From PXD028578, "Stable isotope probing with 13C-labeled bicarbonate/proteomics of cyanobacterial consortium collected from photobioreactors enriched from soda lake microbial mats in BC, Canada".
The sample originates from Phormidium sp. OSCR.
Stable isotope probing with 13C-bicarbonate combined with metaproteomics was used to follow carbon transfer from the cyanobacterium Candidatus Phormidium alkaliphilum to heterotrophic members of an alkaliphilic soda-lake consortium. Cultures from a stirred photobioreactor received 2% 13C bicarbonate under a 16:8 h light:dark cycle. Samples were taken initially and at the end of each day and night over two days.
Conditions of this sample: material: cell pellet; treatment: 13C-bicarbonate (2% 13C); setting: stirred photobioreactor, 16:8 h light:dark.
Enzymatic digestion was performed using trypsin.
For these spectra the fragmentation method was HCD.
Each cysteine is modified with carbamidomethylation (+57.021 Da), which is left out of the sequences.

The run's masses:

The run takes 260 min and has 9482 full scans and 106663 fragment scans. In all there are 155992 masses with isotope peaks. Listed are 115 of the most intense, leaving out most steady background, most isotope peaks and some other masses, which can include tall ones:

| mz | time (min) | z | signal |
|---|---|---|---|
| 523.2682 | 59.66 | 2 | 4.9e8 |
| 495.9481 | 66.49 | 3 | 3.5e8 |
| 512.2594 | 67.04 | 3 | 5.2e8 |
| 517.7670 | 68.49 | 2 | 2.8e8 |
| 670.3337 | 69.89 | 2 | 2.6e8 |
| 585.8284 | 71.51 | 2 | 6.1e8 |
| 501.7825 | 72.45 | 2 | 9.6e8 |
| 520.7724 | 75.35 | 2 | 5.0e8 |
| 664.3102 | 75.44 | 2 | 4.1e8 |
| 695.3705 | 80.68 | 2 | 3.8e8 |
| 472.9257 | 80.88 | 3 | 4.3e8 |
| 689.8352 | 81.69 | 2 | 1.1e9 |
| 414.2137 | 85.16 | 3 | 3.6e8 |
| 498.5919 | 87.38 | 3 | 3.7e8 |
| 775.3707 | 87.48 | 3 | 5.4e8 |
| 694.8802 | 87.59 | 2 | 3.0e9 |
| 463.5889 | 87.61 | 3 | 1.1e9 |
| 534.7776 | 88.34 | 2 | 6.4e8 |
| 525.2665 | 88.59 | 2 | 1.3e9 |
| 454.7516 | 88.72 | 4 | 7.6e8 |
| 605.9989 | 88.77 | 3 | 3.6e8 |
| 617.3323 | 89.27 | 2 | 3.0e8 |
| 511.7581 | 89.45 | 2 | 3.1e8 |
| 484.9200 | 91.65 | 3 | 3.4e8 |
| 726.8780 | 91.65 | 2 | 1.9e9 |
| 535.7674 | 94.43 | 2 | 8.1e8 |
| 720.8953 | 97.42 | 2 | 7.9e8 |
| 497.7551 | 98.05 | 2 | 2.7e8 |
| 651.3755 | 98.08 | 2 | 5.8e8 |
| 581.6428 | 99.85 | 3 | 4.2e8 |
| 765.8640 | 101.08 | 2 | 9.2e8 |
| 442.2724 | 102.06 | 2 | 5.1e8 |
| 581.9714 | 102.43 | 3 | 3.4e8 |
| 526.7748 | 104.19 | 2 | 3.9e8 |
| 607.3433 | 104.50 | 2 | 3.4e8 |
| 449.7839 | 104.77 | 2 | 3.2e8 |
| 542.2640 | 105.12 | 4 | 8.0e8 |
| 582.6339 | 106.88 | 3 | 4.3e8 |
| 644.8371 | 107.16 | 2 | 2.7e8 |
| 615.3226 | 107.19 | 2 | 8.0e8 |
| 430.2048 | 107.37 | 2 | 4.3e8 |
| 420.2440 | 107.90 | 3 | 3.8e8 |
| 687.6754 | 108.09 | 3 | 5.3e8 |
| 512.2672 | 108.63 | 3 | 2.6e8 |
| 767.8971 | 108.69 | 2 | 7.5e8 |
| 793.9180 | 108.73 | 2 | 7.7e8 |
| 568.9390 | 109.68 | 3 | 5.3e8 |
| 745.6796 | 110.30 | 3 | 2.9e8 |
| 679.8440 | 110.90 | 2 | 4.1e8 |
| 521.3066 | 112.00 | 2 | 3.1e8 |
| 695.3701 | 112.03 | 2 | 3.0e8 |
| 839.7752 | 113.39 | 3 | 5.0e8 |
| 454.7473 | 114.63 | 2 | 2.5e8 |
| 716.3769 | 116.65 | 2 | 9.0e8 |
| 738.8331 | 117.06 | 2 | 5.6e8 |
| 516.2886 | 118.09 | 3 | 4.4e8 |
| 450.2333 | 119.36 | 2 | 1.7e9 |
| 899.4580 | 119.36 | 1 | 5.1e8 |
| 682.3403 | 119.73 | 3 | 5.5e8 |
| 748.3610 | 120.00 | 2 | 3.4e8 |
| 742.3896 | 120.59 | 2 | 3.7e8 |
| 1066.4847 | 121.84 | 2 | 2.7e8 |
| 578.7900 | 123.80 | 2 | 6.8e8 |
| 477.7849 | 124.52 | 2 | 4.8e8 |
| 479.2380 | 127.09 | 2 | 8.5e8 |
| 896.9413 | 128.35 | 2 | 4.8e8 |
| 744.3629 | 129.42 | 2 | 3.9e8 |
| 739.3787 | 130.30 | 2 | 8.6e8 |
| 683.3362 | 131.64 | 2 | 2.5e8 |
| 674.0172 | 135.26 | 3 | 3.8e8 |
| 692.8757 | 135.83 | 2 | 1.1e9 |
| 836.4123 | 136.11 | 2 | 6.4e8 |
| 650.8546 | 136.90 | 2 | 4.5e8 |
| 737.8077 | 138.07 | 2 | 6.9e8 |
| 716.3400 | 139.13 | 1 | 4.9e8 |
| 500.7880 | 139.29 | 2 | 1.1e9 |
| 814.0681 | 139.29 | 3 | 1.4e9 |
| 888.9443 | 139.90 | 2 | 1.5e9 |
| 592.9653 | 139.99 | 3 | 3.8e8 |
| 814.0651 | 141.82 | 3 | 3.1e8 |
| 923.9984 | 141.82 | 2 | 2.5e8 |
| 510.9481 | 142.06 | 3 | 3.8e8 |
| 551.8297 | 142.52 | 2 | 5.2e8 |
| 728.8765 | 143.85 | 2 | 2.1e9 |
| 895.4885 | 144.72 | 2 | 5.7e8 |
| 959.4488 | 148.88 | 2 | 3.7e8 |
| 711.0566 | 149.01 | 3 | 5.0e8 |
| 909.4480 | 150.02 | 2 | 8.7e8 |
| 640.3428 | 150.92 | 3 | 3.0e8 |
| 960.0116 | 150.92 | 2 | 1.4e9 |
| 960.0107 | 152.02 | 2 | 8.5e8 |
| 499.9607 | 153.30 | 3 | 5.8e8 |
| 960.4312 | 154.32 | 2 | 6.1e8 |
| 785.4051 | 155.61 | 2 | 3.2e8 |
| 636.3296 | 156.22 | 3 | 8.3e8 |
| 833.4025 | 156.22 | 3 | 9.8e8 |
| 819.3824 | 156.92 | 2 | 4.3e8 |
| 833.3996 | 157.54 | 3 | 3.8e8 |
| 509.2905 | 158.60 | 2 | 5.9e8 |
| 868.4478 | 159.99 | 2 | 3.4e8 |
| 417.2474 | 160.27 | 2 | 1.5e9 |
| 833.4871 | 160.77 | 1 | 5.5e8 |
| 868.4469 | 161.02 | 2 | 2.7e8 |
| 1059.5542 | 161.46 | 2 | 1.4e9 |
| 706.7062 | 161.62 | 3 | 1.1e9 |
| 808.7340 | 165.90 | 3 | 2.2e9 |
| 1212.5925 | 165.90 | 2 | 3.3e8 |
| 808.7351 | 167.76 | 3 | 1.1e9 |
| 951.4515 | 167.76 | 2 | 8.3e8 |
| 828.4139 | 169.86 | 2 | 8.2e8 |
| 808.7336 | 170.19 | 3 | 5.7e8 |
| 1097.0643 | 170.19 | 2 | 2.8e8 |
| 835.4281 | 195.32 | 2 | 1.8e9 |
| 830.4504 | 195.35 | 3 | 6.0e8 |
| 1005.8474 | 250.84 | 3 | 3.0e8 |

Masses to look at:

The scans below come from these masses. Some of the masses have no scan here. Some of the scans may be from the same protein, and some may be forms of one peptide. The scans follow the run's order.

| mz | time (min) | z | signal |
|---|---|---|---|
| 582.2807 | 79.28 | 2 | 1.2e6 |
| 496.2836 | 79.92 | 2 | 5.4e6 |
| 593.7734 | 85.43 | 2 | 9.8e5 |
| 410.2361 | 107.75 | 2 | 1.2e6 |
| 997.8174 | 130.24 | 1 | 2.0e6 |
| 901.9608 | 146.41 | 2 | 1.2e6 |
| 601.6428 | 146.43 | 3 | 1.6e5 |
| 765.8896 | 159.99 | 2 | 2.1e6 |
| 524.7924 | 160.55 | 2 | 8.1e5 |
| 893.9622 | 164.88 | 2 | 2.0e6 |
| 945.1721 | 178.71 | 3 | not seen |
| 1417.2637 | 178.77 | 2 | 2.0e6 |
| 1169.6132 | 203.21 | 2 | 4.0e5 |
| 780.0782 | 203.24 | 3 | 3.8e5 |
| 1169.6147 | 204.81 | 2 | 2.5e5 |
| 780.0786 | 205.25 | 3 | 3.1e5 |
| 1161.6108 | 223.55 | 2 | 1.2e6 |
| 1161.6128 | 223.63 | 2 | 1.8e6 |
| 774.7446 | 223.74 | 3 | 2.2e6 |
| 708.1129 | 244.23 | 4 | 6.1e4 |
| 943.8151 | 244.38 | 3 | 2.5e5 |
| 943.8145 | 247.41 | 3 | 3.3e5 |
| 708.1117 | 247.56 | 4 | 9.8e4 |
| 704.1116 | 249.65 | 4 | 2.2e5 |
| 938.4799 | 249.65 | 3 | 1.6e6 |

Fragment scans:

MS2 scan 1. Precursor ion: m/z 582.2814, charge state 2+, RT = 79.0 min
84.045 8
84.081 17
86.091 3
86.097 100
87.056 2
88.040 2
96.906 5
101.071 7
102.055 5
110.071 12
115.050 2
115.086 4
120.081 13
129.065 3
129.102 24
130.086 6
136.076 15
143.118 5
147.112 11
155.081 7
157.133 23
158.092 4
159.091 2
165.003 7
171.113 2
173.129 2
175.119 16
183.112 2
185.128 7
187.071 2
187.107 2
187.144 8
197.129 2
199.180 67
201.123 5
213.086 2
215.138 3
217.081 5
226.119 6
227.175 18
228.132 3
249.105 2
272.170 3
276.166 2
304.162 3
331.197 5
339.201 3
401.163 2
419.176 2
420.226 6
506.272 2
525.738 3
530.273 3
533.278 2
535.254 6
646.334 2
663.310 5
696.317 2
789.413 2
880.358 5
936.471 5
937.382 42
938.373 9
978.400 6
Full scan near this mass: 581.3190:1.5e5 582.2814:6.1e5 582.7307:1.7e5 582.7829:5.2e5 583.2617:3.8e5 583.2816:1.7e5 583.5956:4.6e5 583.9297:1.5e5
Assignment: LLGGCQDCLK (confidence 99%)
Fragment annotation: Q-17 immonium = 84.045; K-17 immonium = 84.081; L/I immonium = 86.097; int. GG-28 = 87.056; D immonium = 88.040; Q immonium = 101.071; int. GG = 115.050; y1-18 = 129.102; y1-17 = 130.086; int. LG-28 = 143.118; y1 = 147.112; int. LG = 171.113; a2 = 199.180; b2 = 227.175; int. LGG = 228.132; y3 = 420.226; y9^2 = 525.738; y4 = 535.254; y5 = 663.310; y7 = 880.358; y8 = 937.382

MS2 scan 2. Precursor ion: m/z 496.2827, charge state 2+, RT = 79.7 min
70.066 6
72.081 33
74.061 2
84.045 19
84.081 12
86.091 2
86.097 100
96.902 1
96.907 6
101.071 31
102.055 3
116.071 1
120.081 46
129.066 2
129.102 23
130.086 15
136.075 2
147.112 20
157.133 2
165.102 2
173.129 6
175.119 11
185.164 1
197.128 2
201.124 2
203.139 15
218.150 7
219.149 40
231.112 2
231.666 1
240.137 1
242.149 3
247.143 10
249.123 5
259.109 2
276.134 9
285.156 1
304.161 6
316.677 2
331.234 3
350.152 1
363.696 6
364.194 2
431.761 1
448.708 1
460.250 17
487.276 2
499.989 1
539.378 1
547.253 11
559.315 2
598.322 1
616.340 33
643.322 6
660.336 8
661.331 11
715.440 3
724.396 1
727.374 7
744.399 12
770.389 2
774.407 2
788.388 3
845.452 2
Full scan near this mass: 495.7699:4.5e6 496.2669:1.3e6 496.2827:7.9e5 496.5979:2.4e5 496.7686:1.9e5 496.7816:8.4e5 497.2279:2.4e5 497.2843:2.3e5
Assignment: EFIRDLAK (confidence 80%) or EFLRDLAK (confidence 10%)
Mass alone cannot separate the I and L versions.
Fragment annotation, taking the likeliest candidate: E-18 immonium = 84.045; K-17 immonium = 84.081; L/I immonium = 86.097; a1 = 102.055; F immonium = 120.081; y1-18 = 129.102; y1-17 = 130.086; y1 = 147.112; y2-17 = 201.124; y2 = 218.150; a2 = 249.123; b2-18 = 259.109; y3 = 331.234; y7^2 = 431.761; prec-18^2 = 487.276; b5-18 = 643.322; b5 = 661.331; y6 = 715.440; b6 = 774.407; b7 = 845.452

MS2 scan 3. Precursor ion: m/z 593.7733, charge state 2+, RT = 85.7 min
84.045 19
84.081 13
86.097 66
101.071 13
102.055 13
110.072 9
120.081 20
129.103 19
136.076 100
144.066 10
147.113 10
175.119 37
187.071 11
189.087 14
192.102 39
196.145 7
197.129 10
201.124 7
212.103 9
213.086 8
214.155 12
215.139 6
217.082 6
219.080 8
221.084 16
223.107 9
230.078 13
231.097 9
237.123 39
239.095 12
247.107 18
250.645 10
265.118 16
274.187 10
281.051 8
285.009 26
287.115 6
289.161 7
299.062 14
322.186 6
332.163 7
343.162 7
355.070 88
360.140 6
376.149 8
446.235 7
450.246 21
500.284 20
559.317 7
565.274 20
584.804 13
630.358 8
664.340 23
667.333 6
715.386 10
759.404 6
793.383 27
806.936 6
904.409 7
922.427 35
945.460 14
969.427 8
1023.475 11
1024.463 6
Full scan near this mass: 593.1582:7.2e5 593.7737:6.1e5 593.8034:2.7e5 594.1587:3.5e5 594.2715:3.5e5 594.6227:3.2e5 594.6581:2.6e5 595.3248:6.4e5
Assignment: YTEEVDQFR (confidence 99%)
Fragment annotation: E-18 immonium = 84.045; Q immonium = 101.071; E immonium = 102.055; F immonium = 120.081; Y immonium = 136.076; y1 = 175.119; a2 = 237.123; b2-18 = 247.107; b2 = 265.118; y2 = 322.186; int. VDQ = 343.162; int. TEE = 360.140; b3-18 = 376.149; y3 = 450.246; y4 = 565.274; y5 = 664.340; y6 = 793.383; y7-18 = 904.409; y7 = 922.427; y8 = 1023.475

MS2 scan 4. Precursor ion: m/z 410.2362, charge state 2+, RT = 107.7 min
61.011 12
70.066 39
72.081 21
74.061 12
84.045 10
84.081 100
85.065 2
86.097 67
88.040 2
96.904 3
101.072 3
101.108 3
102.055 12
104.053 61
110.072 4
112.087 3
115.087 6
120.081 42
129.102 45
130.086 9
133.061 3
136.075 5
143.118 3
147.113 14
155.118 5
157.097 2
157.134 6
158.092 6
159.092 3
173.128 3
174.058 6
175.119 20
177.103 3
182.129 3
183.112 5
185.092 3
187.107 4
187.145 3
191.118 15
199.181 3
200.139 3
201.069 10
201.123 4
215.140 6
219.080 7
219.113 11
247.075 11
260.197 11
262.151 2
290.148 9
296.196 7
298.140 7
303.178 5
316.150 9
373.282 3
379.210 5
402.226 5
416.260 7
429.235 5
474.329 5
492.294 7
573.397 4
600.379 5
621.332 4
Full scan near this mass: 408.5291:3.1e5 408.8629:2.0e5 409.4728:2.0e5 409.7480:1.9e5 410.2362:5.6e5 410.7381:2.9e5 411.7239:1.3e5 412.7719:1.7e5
Assignment: MDVTLIK (confidence 98%)
Fragment annotation: V immonium = 72.081; T immonium = 74.061; K-17 immonium = 84.081; L/I immonium = 86.097; D immonium = 88.040; K immonium = 101.108; M immonium = 104.053; y1-18 = 129.102; y1-17 = 130.086; y1 = 147.113; a2 = 219.080; b2 = 247.075; y2 = 260.197; int. DVT-18 = 298.140; int. DVT = 316.150; y3 = 373.282; int. DVTL = 429.235; y4 = 474.329; y5 = 573.397

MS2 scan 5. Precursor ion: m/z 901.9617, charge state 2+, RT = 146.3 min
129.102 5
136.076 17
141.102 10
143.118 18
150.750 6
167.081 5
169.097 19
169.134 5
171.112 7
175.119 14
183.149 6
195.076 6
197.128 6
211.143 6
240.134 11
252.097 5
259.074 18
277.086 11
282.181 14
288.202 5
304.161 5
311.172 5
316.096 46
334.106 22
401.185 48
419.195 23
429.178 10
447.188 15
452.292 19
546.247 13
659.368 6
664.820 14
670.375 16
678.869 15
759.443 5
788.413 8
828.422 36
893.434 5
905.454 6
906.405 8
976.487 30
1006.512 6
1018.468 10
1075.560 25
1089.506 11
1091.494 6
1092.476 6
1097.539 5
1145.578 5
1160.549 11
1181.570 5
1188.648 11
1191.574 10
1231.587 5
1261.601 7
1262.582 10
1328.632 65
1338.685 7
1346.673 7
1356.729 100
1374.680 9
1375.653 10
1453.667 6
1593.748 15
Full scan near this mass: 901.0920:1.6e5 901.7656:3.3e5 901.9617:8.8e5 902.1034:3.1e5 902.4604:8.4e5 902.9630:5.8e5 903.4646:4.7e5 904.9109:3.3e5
Assignment: EM(+15.99)GIPAIVGCGNATGVLK (confidence 90%)
Fragment annotation: y1-18 = 129.102; b2-18 = 259.074; b2 = 277.086; int. IPA = 282.181; b3-18 = 316.096; b3 = 334.106; a4 = 419.195; b4-18 = 429.178; b4 = 447.188; y14^2 = 678.869; y8 = 759.443; y17-18^2 = 828.422; prec-17^2 = 893.434; y10 = 976.487; y11 = 1075.560; y12 = 1188.648; y14 = 1356.729

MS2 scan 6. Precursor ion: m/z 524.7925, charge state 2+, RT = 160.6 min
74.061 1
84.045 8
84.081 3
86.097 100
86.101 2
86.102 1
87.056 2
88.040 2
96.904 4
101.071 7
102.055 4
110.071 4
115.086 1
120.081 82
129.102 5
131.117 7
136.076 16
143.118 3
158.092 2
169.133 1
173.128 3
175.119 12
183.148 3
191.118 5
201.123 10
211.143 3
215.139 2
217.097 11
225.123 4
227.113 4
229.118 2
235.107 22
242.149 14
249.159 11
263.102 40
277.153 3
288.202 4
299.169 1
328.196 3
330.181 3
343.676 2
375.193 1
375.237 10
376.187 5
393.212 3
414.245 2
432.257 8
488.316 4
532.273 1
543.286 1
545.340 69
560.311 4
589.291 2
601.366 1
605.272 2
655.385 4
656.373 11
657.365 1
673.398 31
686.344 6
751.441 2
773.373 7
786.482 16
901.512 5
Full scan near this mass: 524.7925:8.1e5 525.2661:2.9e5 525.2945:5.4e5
Assignment: FDLQGLSRL (confidence 99%)
Fragment annotation: Q-17 immonium = 84.045; L/I immonium = 86.097; D immonium = 88.040; Q immonium = 101.071; F immonium = 120.081; int. LS-28 = 173.128; int. LS = 201.123; int. DL = 229.118; a2 = 235.107; int. LQ = 242.149; b2 = 263.102; y2 = 288.202; int. LQG = 299.169; y6-18^2 = 328.196; y3 = 375.237; b3 = 376.187; int. GLSR = 414.245; y4 = 488.316; y5 = 545.340; y6-18 = 655.385; y6-17 = 656.373; y6 = 673.398; y7 = 786.482; y8 = 901.512

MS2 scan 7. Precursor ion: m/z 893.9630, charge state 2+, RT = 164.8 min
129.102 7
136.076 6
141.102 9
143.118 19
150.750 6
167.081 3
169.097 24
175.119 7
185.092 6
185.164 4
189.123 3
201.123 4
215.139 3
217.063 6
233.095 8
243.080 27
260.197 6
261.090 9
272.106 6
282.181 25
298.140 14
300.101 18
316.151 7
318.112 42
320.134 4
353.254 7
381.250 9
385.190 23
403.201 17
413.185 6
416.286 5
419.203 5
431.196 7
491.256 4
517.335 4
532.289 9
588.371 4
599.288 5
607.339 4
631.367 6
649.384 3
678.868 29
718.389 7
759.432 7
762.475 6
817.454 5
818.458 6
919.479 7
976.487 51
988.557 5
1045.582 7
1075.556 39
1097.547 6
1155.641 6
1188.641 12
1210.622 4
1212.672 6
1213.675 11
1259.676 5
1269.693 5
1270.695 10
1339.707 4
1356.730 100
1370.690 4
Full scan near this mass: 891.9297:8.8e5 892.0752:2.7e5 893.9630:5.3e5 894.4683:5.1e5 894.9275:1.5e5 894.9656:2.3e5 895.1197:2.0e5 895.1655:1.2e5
Relative to scan 5, this peptide measures about 16.00 Da lighter. Recurring here: that scan's y8, y10, y11, y12, y14 and y14^2. Shifted by that mass: that scan's b2 to 261.090, b3 to 318.112, b4 to 431.196.
Assignment: EMGIPAIVGCGNATGVLK (confidence 99%)
Fragment annotation: y1-18 = 129.102; int. PA-28 = 141.102; int. PA = 169.097; a2 = 233.095; b2-18 = 243.080; y2 = 260.197; b2 = 261.090; int. IPA = 282.181; b3-18 = 300.101; b3 = 318.112; int. PAIV = 381.250; a4 = 403.201; b4-18 = 413.185; y4 = 416.286; b4 = 431.196; y5 = 517.335; y6 = 588.371; b6 = 599.288; y14^2 = 678.868; y8 = 759.432; y10 = 976.487; y11 = 1075.556; y12 = 1188.641; y13 = 1259.676; y14-17 = 1339.707; y14 = 1356.730
Probably mixed in: DSILSGPAGGIVGAVQTSR (2+, m/z 892.98): y1 = 175.119; b3 = 316.151; y4 = 491.256; y7 = 718.389; y8 = 817.454; y13 = 1212.672; y14 = 1269.693

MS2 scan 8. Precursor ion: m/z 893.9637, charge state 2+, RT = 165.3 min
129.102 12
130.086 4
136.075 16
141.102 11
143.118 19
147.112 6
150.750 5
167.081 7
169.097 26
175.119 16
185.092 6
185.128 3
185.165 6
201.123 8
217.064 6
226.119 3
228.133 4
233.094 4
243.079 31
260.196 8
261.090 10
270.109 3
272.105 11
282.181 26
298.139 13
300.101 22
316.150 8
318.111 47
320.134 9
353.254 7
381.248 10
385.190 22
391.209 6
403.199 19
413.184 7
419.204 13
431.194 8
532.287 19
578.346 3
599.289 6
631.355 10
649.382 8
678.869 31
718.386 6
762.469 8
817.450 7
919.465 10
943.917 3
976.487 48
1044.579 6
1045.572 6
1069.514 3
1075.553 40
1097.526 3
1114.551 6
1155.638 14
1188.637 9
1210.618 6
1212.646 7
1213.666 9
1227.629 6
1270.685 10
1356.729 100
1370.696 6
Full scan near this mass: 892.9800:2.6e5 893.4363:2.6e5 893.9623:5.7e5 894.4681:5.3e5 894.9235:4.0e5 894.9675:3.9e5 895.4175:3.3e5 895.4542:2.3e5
Same precursor as scan 7. Recurring here: that scan's b4, b6, y2, y10, y11, y12, y14 and y14^2.
Assignment: EMGIPAIVGCGNATGVLK (confidence 99%)
Fragment annotation: y1-18 = 129.102; y1-17 = 130.086; int. PA-28 = 141.102; y1 = 147.112; int. PA = 169.097; int. AI = 185.128; a2 = 233.094; b2-18 = 243.079; y2 = 260.196; b2 = 261.090; int. IPA = 282.181; b3-18 = 300.101; b3 = 318.111; int. PAIV = 381.248; a4 = 403.199; b4-18 = 413.184; b4 = 431.194; b6 = 599.289; y14^2 = 678.869; y9 = 919.465; y10 = 976.487; y11 = 1075.553; y12 = 1188.637; y14 = 1356.729

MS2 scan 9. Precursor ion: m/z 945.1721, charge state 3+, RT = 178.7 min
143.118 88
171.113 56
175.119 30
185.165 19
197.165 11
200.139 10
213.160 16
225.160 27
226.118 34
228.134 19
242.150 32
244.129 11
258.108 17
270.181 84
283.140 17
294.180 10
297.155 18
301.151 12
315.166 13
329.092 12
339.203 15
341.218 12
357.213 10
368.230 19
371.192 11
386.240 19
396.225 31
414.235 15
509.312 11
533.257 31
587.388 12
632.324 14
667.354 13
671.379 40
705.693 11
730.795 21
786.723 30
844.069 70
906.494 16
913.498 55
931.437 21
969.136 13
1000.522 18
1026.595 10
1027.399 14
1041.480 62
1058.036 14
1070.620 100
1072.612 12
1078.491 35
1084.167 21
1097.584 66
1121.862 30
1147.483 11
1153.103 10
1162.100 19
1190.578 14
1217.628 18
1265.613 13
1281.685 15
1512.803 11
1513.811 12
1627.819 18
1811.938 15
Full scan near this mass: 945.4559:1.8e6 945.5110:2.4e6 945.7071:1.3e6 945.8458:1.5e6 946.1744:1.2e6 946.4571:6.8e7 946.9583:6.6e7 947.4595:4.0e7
Assignment: GIVLQEPSVVAIDQDDKLPLAVGEEAK (confidence 90%)
Fragment annotation: a2 = 143.118; b2 = 171.113; y2-18 = 200.139; int. AVG = 228.134; b3 = 270.181; int. VLQ = 341.218; int. DKL = 357.213; int. LQE = 371.192; y5 = 533.257; y6 = 632.324; b9-17 = 906.494; y9 = 913.498; y21^2 = 1097.584; y22-18^2 = 1153.103; y22^2 = 1162.100; y23-17^2 = 1217.628; y14 = 1512.803; y14 13C = 1513.811; y15 = 1627.819; y17 = 1811.938

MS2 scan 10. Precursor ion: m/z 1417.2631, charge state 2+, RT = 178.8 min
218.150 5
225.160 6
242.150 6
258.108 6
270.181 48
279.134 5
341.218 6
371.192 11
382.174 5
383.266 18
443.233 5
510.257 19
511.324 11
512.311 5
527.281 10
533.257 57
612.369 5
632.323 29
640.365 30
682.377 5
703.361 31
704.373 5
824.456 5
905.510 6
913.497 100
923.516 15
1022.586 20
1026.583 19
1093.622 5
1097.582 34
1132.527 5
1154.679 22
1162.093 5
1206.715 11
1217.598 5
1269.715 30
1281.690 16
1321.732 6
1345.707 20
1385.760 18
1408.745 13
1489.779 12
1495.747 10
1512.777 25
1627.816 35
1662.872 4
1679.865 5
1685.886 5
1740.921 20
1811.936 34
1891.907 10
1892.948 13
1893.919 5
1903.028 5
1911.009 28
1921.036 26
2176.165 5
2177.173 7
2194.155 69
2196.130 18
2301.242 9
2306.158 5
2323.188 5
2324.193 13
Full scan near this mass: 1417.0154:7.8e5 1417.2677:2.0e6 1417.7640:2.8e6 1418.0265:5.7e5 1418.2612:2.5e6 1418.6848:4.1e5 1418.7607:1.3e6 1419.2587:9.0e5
The same neutral mass as scan 9, at another charge and at about the same time. Recurring here: that scan's y5, y6, y9, y14, y15, y17, y21^2 and y22^2.
Assignment: GIVLQEPSVVAIDQDDKLPLAVGEEAK (confidence 99%)
Fragment annotation: y2 = 218.150; int. LQ = 242.150; int. QE = 258.108; b3 = 270.181; int. VLQ = 341.218; int. LQE = 371.192; b4 = 383.266; b5 = 511.324; y5 = 533.257; a6 = 612.369; y6 = 632.323; b6 = 640.365; y7 = 703.361; b8 = 824.456; b9-18 = 905.510; y9 = 913.497; b9 = 923.516; b10 = 1022.586; y10 = 1026.583; b11 = 1093.622; y21^2 = 1097.582; y11 = 1154.679; y22^2 = 1162.093; b12 = 1206.715; y12 = 1269.715; b13 = 1321.732; prec-17^2 = 1408.745; y14-17 = 1495.747; y14 = 1512.777; y15 = 1627.816; b16 = 1679.865; y16 = 1740.921; y17 = 1811.936; b18-18 = 1903.028; y18 = 1911.009; b18 = 1921.036; y21-18 = 2176.165; y21-18 13C = 2177.173; y21 = 2194.155; b22 = 2301.242; y22-17 = 2306.158; y22 = 2323.188

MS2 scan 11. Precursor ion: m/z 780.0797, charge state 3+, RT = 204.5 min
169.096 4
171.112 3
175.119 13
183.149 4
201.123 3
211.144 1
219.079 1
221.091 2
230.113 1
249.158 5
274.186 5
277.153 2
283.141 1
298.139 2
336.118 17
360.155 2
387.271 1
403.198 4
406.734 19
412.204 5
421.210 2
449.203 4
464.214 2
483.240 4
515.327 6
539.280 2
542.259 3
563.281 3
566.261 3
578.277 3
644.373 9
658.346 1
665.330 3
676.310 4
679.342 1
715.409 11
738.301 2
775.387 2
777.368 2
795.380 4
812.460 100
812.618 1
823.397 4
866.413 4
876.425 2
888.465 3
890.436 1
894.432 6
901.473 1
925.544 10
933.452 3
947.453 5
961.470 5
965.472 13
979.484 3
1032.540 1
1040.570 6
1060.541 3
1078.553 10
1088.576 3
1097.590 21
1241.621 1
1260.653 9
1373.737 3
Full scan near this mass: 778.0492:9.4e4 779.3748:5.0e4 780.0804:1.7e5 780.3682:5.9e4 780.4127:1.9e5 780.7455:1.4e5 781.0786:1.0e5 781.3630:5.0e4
Assignment: VATQYLM(+15.99)AALYGDLPAEQLVR (confidence 90%)
Fragment annotation: int. PA = 169.096; b2 = 171.112; y1 = 175.119; int. LP-28 = 183.149; int. LP = 211.144; int. M(+15.99)A = 219.079; int. YG = 221.091; int. TQ = 230.113; int. YL-28 = 249.158; y2 = 274.186; int. YL = 277.153; int. PAE = 298.139; int. YGD = 336.118; y3 = 387.271; int. LM(+15.99)AA = 403.198; y7^2 = 406.734; int. LYGD = 449.203; int. ATQY = 464.214; y4 = 515.327; int. PAEQL = 539.280; b5 = 563.281; y5 = 644.373; y6 = 715.409; y7 = 812.460; b7 = 823.397; b8-18 = 876.425; y16^2 = 888.465; b8 = 894.432; b9-64 = 901.473; y8 = 925.544; b9-18 = 947.453; b9 = 965.472; y9 = 1040.570; b10-18 = 1060.541; b10 = 1078.553; y10 = 1097.590; b11 = 1241.621; y11 = 1260.653; y12 = 1373.737

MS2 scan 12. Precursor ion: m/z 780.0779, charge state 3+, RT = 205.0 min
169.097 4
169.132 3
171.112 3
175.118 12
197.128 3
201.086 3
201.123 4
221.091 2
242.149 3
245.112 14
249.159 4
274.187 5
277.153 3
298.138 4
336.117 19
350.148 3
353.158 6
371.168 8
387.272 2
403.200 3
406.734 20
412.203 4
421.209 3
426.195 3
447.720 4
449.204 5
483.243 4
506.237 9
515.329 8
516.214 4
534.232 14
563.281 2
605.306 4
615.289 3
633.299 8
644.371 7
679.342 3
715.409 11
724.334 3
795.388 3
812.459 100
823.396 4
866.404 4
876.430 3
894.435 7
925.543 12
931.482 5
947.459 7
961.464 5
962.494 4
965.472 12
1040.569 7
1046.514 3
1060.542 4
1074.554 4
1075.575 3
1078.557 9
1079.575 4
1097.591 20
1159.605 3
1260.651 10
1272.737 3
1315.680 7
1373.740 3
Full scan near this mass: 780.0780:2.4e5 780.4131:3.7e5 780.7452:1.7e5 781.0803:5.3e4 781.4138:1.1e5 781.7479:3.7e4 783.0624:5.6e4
Same precursor as scan 11. The peaks in common include that scan's y6, y7, y7^2, y8, y9, y10, y11 and y12.
Assignment: VATQYLM(+15.99)AALYGDLPAEQLVR (confidence 99%)
Fragment annotation: int. PA = 169.097; b2 = 171.112; y1 = 175.118; int. AE = 201.086; int. YG = 221.091; int. QL = 242.149; int. YL-28 = 249.159; y2 = 274.187; int. YL = 277.153; int. PAE = 298.138; int. YGD = 336.117; y3 = 387.272; int. LM(+15.99)AA = 403.200; y7^2 = 406.734; int. PAEQ = 426.195; int. LYGD = 449.204; y4 = 515.329; b5 = 563.281; y5 = 644.371; y6 = 715.409; y7 = 812.459; b7 = 823.396; b8-18 = 876.430; b8 = 894.435; y8 = 925.543; b9-18 = 947.459; b9 = 965.472; y9 = 1040.569; b10-18 = 1060.542; b10 = 1078.557; y10-18 = 1079.575; y10 = 1097.591; y11 = 1260.651; y12 = 1373.740

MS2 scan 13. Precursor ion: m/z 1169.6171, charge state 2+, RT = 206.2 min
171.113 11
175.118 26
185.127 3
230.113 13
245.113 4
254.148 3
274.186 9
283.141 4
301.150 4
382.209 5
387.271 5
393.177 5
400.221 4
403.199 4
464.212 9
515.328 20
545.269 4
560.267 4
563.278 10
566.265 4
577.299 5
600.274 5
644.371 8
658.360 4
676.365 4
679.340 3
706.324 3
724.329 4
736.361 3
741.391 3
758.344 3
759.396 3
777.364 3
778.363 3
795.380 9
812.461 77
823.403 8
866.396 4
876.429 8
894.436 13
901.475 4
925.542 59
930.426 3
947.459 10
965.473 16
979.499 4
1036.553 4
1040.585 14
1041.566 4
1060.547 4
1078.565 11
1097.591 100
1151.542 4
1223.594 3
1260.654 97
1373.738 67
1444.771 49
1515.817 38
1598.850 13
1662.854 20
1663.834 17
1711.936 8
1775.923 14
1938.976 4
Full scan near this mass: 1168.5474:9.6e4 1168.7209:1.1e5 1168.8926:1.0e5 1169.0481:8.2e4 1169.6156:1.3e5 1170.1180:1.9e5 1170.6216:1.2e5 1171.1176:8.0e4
The same neutral mass as scan 11, in a different charge state, but 2 min later. The peaks in common include that scan's y3, y4, y5, y7, y8, y10, y11 and y12.
Assignment: VATQYLM(+15.99)AALYGDLPAEQLVR (confidence 90%)
Fragment annotation: b2 = 171.113; y1 = 175.118; int. AL = 185.127; int. TQ = 230.113; b3-18 = 254.148; y2 = 274.186; int. ATQ-18 = 283.141; int. ATQ = 301.150; b4-18 = 382.209; y3 = 387.271; int. TQY = 393.177; b4 = 400.221; int. LM(+15.99)AA = 403.199; int. ATQY = 464.212; y4 = 515.328; b5-18 = 545.269; b5 = 563.278; y5 = 644.371; b6-18 = 658.360; b6 = 676.365; b7-64 = 759.396; y7 = 812.461; b7 = 823.403; b8-18 = 876.429; b8 = 894.436; b9-64 = 901.475; y8 = 925.542; b9-18 = 947.459; b9 = 965.473; b10-18 = 1060.547; b10 = 1078.565; y10 = 1097.591; y11 = 1260.654; y12 = 1373.738; y13 = 1444.771; y14 = 1515.817; y15-64 = 1598.850; y15 = 1662.854; y16-64 = 1711.936; y16 = 1775.923; y17 = 1938.976

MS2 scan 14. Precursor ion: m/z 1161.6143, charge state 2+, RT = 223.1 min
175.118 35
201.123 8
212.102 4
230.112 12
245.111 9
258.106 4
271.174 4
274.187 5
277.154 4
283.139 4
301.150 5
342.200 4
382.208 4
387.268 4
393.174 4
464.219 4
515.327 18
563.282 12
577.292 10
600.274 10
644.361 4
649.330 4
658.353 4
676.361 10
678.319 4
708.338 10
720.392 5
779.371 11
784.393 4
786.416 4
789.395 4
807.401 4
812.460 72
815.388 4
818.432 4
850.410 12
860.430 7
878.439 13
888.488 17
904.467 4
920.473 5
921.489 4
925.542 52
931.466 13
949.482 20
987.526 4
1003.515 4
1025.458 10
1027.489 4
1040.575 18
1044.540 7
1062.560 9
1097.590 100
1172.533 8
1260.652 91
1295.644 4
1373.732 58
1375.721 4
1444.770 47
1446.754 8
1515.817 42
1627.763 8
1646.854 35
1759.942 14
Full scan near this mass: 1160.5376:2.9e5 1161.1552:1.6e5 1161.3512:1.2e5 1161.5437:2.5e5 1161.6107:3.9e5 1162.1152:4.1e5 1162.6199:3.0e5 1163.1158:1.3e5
Compared with scan 12, the neutral mass is about 16.00 Da lighter. Recurring here: that scan's y4, y5, y7, y8, y9, y10, y11 and y12. Moved by the same mass: that scan's b7 to 807.401, b8 to 878.439, b9 to 949.482, b10 to 1062.560.
Assignment: VATQYLMAALYGDLPAEQLVR (confidence 99%)
Fragment annotation: y1 = 175.118; int. TQ-18 = 212.102; int. TQ = 230.112; int. EQ = 258.106; y2 = 274.187; int. YL = 277.154; int. ATQ-18 = 283.139; int. ATQ = 301.150; b4-18 = 382.208; y3 = 387.268; int. TQY = 393.174; y4 = 515.327; b5 = 563.282; y5 = 644.361; b6-18 = 658.353; b6 = 676.361; b7-18 = 789.395; b7 = 807.401; y7 = 812.460; b8-18 = 860.430; b8 = 878.439; y8 = 925.542; b9-18 = 931.466; b9 = 949.482; y9 = 1040.575; b10-18 = 1044.540; b10 = 1062.560; y10 = 1097.590; y11 = 1260.652; y12 = 1373.732; y13 = 1444.770; y14 = 1515.817; y15 = 1646.854; y16 = 1759.942

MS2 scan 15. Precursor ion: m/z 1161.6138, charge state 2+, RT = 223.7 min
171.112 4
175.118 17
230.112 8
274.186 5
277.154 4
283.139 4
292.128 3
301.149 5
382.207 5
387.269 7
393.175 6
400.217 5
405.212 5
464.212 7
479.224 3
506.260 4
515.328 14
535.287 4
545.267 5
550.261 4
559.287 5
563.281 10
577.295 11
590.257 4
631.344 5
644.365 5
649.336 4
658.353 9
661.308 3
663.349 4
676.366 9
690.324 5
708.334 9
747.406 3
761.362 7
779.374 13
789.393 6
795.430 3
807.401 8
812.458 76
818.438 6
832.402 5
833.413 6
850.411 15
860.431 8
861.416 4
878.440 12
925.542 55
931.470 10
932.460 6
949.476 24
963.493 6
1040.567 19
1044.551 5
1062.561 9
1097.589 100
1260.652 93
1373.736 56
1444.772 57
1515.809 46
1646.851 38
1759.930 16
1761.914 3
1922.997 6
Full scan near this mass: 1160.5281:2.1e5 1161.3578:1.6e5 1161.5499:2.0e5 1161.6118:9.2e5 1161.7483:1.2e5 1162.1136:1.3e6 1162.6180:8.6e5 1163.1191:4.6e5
The same precursor as scan 14. Recurring here: scan 14's y9, y10, y11, y12, y13, y14, y15 and y16.
Assignment: VATQYLMAALYGDLPAEQLVR (confidence 99%)
Fragment annotation: b2 = 171.112; y1 = 175.118; int. TQ = 230.112; y2 = 274.186; int. YL = 277.154; int. ATQ-18 = 283.139; int. QY = 292.128; int. ATQ = 301.149; b4-18 = 382.207; y3 = 387.269; int. TQY = 393.175; b4 = 400.217; int. QYL = 405.212; int. ATQY = 464.212; int. TQYL = 506.260; y4 = 515.328; a5 = 535.287; b5-18 = 545.267; b5 = 563.281; y5 = 644.365; b6-18 = 658.353; b6 = 676.366; b7-18 = 789.393; y7-17 = 795.430; b7 = 807.401; y7 = 812.458; b8-18 = 860.431; b8-17 = 861.416; b8 = 878.440; y8 = 925.542; b9-18 = 931.470; b9 = 949.476; y9 = 1040.567; b10-18 = 1044.551; b10 = 1062.561; y10 = 1097.589; y11 = 1260.652; y12 = 1373.736; y13 = 1444.772; y14 = 1515.809; y15 = 1646.851; y16 = 1759.930; y17 = 1922.997

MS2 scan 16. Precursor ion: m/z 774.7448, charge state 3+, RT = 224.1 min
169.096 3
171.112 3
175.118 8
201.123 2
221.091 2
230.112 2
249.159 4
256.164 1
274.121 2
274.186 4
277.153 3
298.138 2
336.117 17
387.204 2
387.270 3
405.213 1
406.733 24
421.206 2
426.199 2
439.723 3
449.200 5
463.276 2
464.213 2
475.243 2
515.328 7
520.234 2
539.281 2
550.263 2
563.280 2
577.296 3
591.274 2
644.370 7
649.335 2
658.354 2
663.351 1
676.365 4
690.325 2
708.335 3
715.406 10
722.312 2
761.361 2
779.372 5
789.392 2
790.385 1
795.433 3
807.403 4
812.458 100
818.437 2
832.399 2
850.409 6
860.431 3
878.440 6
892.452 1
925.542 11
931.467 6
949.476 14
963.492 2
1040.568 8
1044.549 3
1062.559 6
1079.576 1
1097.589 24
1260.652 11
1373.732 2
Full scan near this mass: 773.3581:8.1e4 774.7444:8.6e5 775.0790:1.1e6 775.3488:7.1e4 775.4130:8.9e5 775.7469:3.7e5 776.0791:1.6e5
Same neutral mass as scan 15, in a different charge state and at about the same time. The peaks in common include that scan's y4, y5, y7, y8, y9, y10, y11 and y12.
Assignment: VATQYLMAALYGDLPAEQLVR (confidence 99%)
Fragment annotation: int. PA = 169.096; b2 = 171.112; y1 = 175.118; int. YG = 221.091; int. TQ = 230.112; int. YL-28 = 249.159; int. AAL = 256.164; int. MAA = 274.121; y2 = 274.186; int. YL = 277.153; int. PAE = 298.138; int. YGD = 336.117; int. LMAA = 387.204; y3 = 387.270; int. QYL = 405.213; y7^2 = 406.733; int. PAEQ = 426.199; int. LYGD = 449.200; y8^2 = 463.276; int. ATQY = 464.213; y4 = 515.328; int. PAEQL = 539.281; b5 = 563.280; y5 = 644.370; b6-18 = 658.354; b6 = 676.365; y6 = 715.406; b7-18 = 789.392; y7-17 = 795.433; b7 = 807.403; y7 = 812.458; b8-18 = 860.431; b8 = 878.440; y8 = 925.542; b9-18 = 931.467; b9 = 949.476; y9 = 1040.568; b10-18 = 1044.549; b10 = 1062.559; y10-18 = 1079.576; y10 = 1097.589; y11 = 1260.652; y12 = 1373.732

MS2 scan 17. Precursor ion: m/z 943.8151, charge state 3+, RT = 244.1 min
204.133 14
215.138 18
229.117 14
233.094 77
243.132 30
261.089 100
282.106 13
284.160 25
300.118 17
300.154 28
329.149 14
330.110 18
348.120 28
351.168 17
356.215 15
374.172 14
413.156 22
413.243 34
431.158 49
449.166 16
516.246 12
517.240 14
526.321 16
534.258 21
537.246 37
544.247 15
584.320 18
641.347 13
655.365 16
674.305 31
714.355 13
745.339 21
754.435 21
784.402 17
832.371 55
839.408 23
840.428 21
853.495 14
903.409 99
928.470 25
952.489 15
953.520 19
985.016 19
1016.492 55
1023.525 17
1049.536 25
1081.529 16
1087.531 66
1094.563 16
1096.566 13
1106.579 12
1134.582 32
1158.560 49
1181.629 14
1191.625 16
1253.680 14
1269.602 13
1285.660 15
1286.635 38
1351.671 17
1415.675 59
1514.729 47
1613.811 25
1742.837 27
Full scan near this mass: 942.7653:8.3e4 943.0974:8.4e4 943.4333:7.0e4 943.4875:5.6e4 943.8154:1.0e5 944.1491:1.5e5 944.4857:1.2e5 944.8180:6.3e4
Assignment: MESTLGLEIIEVVEQAAIASAHWM(+15.99)GK (confidence 99%)
Fragment annotation: y2 = 204.133; int. TL = 215.138; int. EV = 229.117; a2 = 233.094; int. LE = 243.132; b2 = 261.089; int. GLE = 300.154; b3-18 = 330.110; b3 = 348.120; y3 = 351.168; int. LEI = 356.215; b4-18 = 431.158; b4 = 449.166; y4 = 537.246; b5-18 = 544.247; y5 = 674.305; b7-18 = 714.355; y6 = 745.339; y7 = 832.371; y8-64 = 839.408; y8 = 903.409; y17^2 = 928.470; y9-64 = 952.489; y18^2 = 985.016; y9 = 1016.492; y10-64 = 1023.525; y19^2 = 1049.536; y10 = 1087.531; y11-64 = 1094.563; y21^2 = 1134.582; y11 = 1158.560; y12-17 = 1269.602; y12 = 1286.635; y13-64 = 1351.671; y13 = 1415.675; y14 = 1514.729; y15 = 1613.811; y16 = 1742.837

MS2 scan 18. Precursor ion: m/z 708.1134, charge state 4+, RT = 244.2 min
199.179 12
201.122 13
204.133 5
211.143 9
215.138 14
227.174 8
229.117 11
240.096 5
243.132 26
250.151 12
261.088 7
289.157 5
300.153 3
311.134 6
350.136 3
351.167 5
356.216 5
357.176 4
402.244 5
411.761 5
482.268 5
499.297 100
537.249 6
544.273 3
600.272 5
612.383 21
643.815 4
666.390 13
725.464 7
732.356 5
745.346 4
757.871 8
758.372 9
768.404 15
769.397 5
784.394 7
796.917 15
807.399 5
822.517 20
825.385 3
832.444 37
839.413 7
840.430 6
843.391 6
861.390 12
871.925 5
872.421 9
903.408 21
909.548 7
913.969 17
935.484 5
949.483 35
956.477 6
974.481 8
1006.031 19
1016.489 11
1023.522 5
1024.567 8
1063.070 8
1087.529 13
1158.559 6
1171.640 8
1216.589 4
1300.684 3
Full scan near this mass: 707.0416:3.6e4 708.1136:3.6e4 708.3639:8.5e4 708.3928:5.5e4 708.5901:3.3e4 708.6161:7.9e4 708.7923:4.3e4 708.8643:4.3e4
The same neutral mass as scan 17, at another charge and at about the same time. The peaks in common include scan 17's y2, y3, y4, y6, y8, y9, y10 and y11.
Assignment: MESTLGLEIIEVVEQAAIASAHWM(+15.99)GK (confidence 90%)
Fragment annotation: y2 = 204.133; b2 = 261.088; int. GLE = 300.153; y3 = 351.167; int. LEI = 356.216; int. VEQ = 357.176; y4 = 537.249; y10^2 = 544.273; y12^2 = 643.815; b7 = 732.356; y6 = 745.346; y14^2 = 757.871; y14^2 13C = 758.372; y15^2 = 807.399; y8-64 = 839.413; b8-18 = 843.391; b8 = 861.390; y16^2 = 871.925; y16^2 13C = 872.421; y8 = 903.408; b9-18 = 956.477; b9 = 974.481; y9 = 1016.489; y10 = 1087.529; y11 = 1158.559

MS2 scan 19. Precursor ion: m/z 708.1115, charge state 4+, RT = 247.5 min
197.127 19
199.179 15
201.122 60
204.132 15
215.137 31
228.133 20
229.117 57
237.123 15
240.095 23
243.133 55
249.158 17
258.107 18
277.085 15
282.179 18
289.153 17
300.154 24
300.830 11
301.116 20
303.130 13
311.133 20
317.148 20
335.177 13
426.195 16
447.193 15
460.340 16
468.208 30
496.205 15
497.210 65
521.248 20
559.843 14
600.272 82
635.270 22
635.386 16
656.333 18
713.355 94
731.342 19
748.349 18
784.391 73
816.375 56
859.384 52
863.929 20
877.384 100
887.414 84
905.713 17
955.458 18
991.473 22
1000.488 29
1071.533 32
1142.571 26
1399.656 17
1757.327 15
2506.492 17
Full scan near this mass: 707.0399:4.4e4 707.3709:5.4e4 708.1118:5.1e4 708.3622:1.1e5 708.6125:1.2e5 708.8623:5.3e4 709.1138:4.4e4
Assignment: M(+15.99)ESTLGLEIIEVVEQAAIASAHWMGK (confidence 99%)
Fragment annotation: y2 = 204.132; b2 = 277.085; int. GLE = 300.154; y3 = 335.177; y4 = 521.248; b6 = 635.270; b7 = 748.349; y7 = 816.375; b8-18 = 859.384; y16^2 = 863.929; b8 = 877.384; y8 = 887.414; y9 = 1000.488; y10 = 1071.533; y11 = 1142.571; y13 = 1399.656

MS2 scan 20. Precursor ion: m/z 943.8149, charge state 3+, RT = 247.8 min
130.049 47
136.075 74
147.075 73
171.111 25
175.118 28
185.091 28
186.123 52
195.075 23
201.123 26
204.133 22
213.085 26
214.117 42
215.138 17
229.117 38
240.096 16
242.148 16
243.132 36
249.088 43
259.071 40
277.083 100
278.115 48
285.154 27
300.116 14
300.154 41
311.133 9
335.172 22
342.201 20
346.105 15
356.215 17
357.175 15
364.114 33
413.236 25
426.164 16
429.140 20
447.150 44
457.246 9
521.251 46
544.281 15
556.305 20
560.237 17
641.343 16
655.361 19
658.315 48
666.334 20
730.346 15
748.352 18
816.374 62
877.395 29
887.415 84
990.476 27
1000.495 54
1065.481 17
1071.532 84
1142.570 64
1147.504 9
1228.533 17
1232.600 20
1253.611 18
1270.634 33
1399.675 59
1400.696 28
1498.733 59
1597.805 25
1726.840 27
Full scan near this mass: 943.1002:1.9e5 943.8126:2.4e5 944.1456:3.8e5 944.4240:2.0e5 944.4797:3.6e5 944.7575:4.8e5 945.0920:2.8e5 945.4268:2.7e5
The same neutral mass as scan 19, at another charge and at about the same time. The peaks in common include scan 19's y3, y4, y7, y8, y9, y10, y11 and y13.
Assignment: M(+15.99)ESTLGLEIIEVVEQAAIASAHWMGK (confidence 99%)
Fragment annotation: int. LG = 171.111; y2-18 = 186.123; int. EV-28 = 201.123; y2 = 204.133; b2-64 = 213.085; int. TL = 215.138; int. EV = 229.117; int. LE = 243.132; a2 = 249.088; b2-18 = 259.071; b2 = 277.083; b3-64 = 300.116; int. GLE = 300.154; y3 = 335.172; int. IEV = 342.201; b3-18 = 346.105; int. LEI = 356.215; int. VEQ = 357.175; b3 = 364.114; int. LGLE = 413.236; b4-18 = 447.150; y4 = 521.251; b5-18 = 560.237; y5 = 658.315; b7-18 = 730.346; b7 = 748.352; y7 = 816.374; b8 = 877.395; y8 = 887.415; b9 = 990.476; y9 = 1000.495; y10 = 1071.532; y11 = 1142.570; b11 = 1232.600; y12-17 = 1253.611; y12 = 1270.634; y13 = 1399.675; y14 = 1498.733; y15 = 1597.805; y16 = 1726.840

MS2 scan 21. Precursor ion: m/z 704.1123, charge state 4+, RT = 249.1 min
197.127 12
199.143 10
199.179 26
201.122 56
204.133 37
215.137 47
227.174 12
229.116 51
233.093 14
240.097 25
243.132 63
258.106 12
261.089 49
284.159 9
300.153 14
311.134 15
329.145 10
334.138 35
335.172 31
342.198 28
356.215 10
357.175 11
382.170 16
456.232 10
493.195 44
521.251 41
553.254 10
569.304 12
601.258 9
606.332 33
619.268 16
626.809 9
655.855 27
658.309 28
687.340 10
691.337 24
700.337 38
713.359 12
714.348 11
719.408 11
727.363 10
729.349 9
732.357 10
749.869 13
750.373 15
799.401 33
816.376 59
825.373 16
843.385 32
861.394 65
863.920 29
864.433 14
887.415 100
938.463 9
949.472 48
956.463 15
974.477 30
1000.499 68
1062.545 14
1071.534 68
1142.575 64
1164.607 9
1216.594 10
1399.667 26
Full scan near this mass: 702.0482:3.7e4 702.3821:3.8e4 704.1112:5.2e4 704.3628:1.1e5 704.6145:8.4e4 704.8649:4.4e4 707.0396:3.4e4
Against scan 19, the neutral mass is about 16.00 Da lighter. Shared peaks include scan 19's y4, y7, y8, y9, y10, y11, y13 and y16^2. Shifted by that mass: that scan's b2 to 261.089, b6 to 619.268, b7 to 732.357, b8 to 861.394.
Assignment: MESTLGLEIIEVVEQAAIASAHWMGK (confidence 99%)
Fragment annotation: int. TL-18 = 197.127; int. VV = 199.143; int. II-28 = 199.179; int. EV-28 = 201.122; y2 = 204.133; int. TL = 215.137; int. II = 227.174; int. EV = 229.116; a2 = 233.093; int. EQ-18 = 240.097; int. LE = 243.132; int. EQ = 258.106; b2 = 261.089; int. GLE = 300.153; int. EQA-18 = 311.134; int. EQA = 329.145; y3 = 335.172; int. IEV = 342.198; int. LEI = 356.215; int. VEQ = 357.175; y4 = 521.251; b6-18 = 601.258; b6 = 619.268; y12-18^2 = 626.809; y5 = 658.309; y13-18^2 = 691.337; y13^2 = 700.337; b7-18 = 714.348; y6 = 729.349; b7 = 732.357; y14^2 = 749.869; y14^2 13C = 750.373; y15^2 = 799.401; y7 = 816.376; b8-18 = 843.385; b8 = 861.394; y16^2 = 863.920; y8 = 887.415; b9-18 = 956.463; b9 = 974.477; y9 = 1000.499; y10 = 1071.534; y11 = 1142.575; b11 = 1216.594; y13 = 1399.667

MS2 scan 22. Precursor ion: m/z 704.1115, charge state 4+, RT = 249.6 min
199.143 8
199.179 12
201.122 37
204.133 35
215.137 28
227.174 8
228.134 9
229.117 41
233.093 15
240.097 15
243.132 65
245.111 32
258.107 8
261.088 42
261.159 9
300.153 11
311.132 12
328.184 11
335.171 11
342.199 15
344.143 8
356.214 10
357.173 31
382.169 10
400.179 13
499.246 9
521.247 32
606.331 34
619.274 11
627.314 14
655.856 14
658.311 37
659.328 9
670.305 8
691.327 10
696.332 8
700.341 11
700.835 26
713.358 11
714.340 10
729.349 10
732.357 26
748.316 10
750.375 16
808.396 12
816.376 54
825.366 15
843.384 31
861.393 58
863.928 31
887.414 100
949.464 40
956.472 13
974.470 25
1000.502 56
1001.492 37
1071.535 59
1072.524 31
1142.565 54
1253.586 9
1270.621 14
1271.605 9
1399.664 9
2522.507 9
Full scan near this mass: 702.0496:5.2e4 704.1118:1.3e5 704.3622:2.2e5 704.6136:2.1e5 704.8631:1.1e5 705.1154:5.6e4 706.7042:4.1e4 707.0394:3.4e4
The same precursor as scan 21. The peaks in common include that scan's y7, y8, y9, y10, y11, y13, y13^2 and y16^2.
Assignment: MESTLGLEIIEVVEQAAIASAHWMGK (confidence 99%)
Fragment annotation: int. VV = 199.143; int. II-28 = 199.179; int. EV-28 = 201.122; y2 = 204.133; int. TL = 215.137; int. II = 227.174; int. EV = 229.117; a2 = 233.093; int. EQ-18 = 240.097; int. LE = 243.132; int. EQ = 258.107; b2 = 261.088; int. GLE = 300.153; int. EVV = 328.184; y3 = 335.171; int. IEV = 342.199; int. LEI = 356.214; int. VEQ = 357.173; y7-17^2 = 400.179; y4 = 521.247; b6 = 619.274; y12-17^2 = 627.314; y5 = 658.311; y13-18^2 = 691.327; y13^2 = 700.341; b7-18 = 714.340; y6 = 729.349; b7 = 732.357; y7 = 816.376; b8-18 = 843.384; b8 = 861.393; y16^2 = 863.928; y8 = 887.414; b9-18 = 956.472; b9 = 974.470; y9 = 1000.502; y10 = 1071.535; y11 = 1142.565; y12-17 = 1253.586; y12 = 1270.621; y13 = 1399.664

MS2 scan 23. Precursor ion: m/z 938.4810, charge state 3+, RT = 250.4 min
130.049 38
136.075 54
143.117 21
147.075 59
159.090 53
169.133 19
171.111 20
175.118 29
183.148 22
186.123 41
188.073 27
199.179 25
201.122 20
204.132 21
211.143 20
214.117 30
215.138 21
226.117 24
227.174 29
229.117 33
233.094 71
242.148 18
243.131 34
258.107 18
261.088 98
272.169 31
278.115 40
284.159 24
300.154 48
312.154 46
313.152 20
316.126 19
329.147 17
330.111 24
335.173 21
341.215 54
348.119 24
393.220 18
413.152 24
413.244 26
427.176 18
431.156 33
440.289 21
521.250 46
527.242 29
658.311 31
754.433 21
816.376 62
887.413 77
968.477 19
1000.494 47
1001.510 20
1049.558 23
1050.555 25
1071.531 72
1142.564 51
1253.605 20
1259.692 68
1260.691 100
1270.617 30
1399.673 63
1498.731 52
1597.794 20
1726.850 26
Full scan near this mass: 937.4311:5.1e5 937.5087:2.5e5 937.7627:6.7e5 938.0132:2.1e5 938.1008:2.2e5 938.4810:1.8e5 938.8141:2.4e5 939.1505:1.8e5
Same neutral mass as scan 21, in a different charge state. The peaks in common include that scan's y4, y5, y7, y8, y9, y10, y11 and y13.
Assignment: MESTLGLEIIEVVEQAAIASAHWMGK (confidence 99%)
Fragment annotation: int. LG-28 = 143.117; W immonium = 159.090; int. LG = 171.111; y2-18 = 186.123; int. II-28 = 199.179; int. EV-28 = 201.122; y2 = 204.132; int. TL = 215.138; int. II = 227.174; int. EV = 229.117; a2 = 233.094; int. LE = 243.131; int. EQ = 258.107; b2 = 261.088; int. GLE = 300.154; b3-18 = 330.111; y3 = 335.173; b3 = 348.119; b4-18 = 431.156; y4 = 521.250; y5 = 658.311; y7 = 816.376; y8 = 887.413; y9 = 1000.494; y10 = 1071.531; y11 = 1142.564; y12-17 = 1253.605; y12 = 1270.617; y13 = 1399.673; y14 = 1498.731; y15 = 1597.794; y16 = 1726.850

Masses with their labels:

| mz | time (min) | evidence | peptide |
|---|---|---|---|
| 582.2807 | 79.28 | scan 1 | LLGGCQDCLK |
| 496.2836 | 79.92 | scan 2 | EFIRDLAK (I or L uncertain) |
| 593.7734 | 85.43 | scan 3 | YTEEVDQFR |
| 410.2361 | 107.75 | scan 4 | MDVTLIK |
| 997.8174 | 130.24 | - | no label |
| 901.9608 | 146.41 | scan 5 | EM(+15.99)GIPAIVGCGNATGVLK |
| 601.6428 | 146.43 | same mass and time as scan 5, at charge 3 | EM(+15.99)GIPAIVGCGNATGVLK |
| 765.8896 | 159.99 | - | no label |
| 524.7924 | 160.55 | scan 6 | FDLQGLSRL |
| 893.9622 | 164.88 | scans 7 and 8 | EMGIPAIVGCGNATGVLK |
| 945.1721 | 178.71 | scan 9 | GIVLQEPSVVAIDQDDKLPLAVGEEAK |
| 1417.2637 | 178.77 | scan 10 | GIVLQEPSVVAIDQDDKLPLAVGEEAK |
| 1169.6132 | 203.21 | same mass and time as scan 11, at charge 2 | VATQYLM(+15.99)AALYGDLPAEQLVR |
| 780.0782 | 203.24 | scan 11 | VATQYLM(+15.99)AALYGDLPAEQLVR |
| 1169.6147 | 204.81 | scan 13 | VATQYLM(+15.99)AALYGDLPAEQLVR |
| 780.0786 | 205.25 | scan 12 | VATQYLM(+15.99)AALYGDLPAEQLVR |
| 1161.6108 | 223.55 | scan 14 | VATQYLMAALYGDLPAEQLVR |
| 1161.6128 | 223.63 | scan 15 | VATQYLMAALYGDLPAEQLVR |
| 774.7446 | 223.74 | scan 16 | VATQYLMAALYGDLPAEQLVR |
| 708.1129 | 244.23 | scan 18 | MESTLGLEIIEVVEQAAIASAHWM(+15.99)GK |
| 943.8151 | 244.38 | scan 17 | MESTLGLEIIEVVEQAAIASAHWM(+15.99)GK |
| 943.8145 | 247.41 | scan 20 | M(+15.99)ESTLGLEIIEVVEQAAIASAHWMGK |
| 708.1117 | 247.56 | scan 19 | M(+15.99)ESTLGLEIIEVVEQAAIASAHWMGK |
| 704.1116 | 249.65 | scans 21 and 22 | MESTLGLEIIEVVEQAAIASAHWMGK |
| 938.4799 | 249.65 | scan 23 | MESTLGLEIIEVVEQAAIASAHWMGK |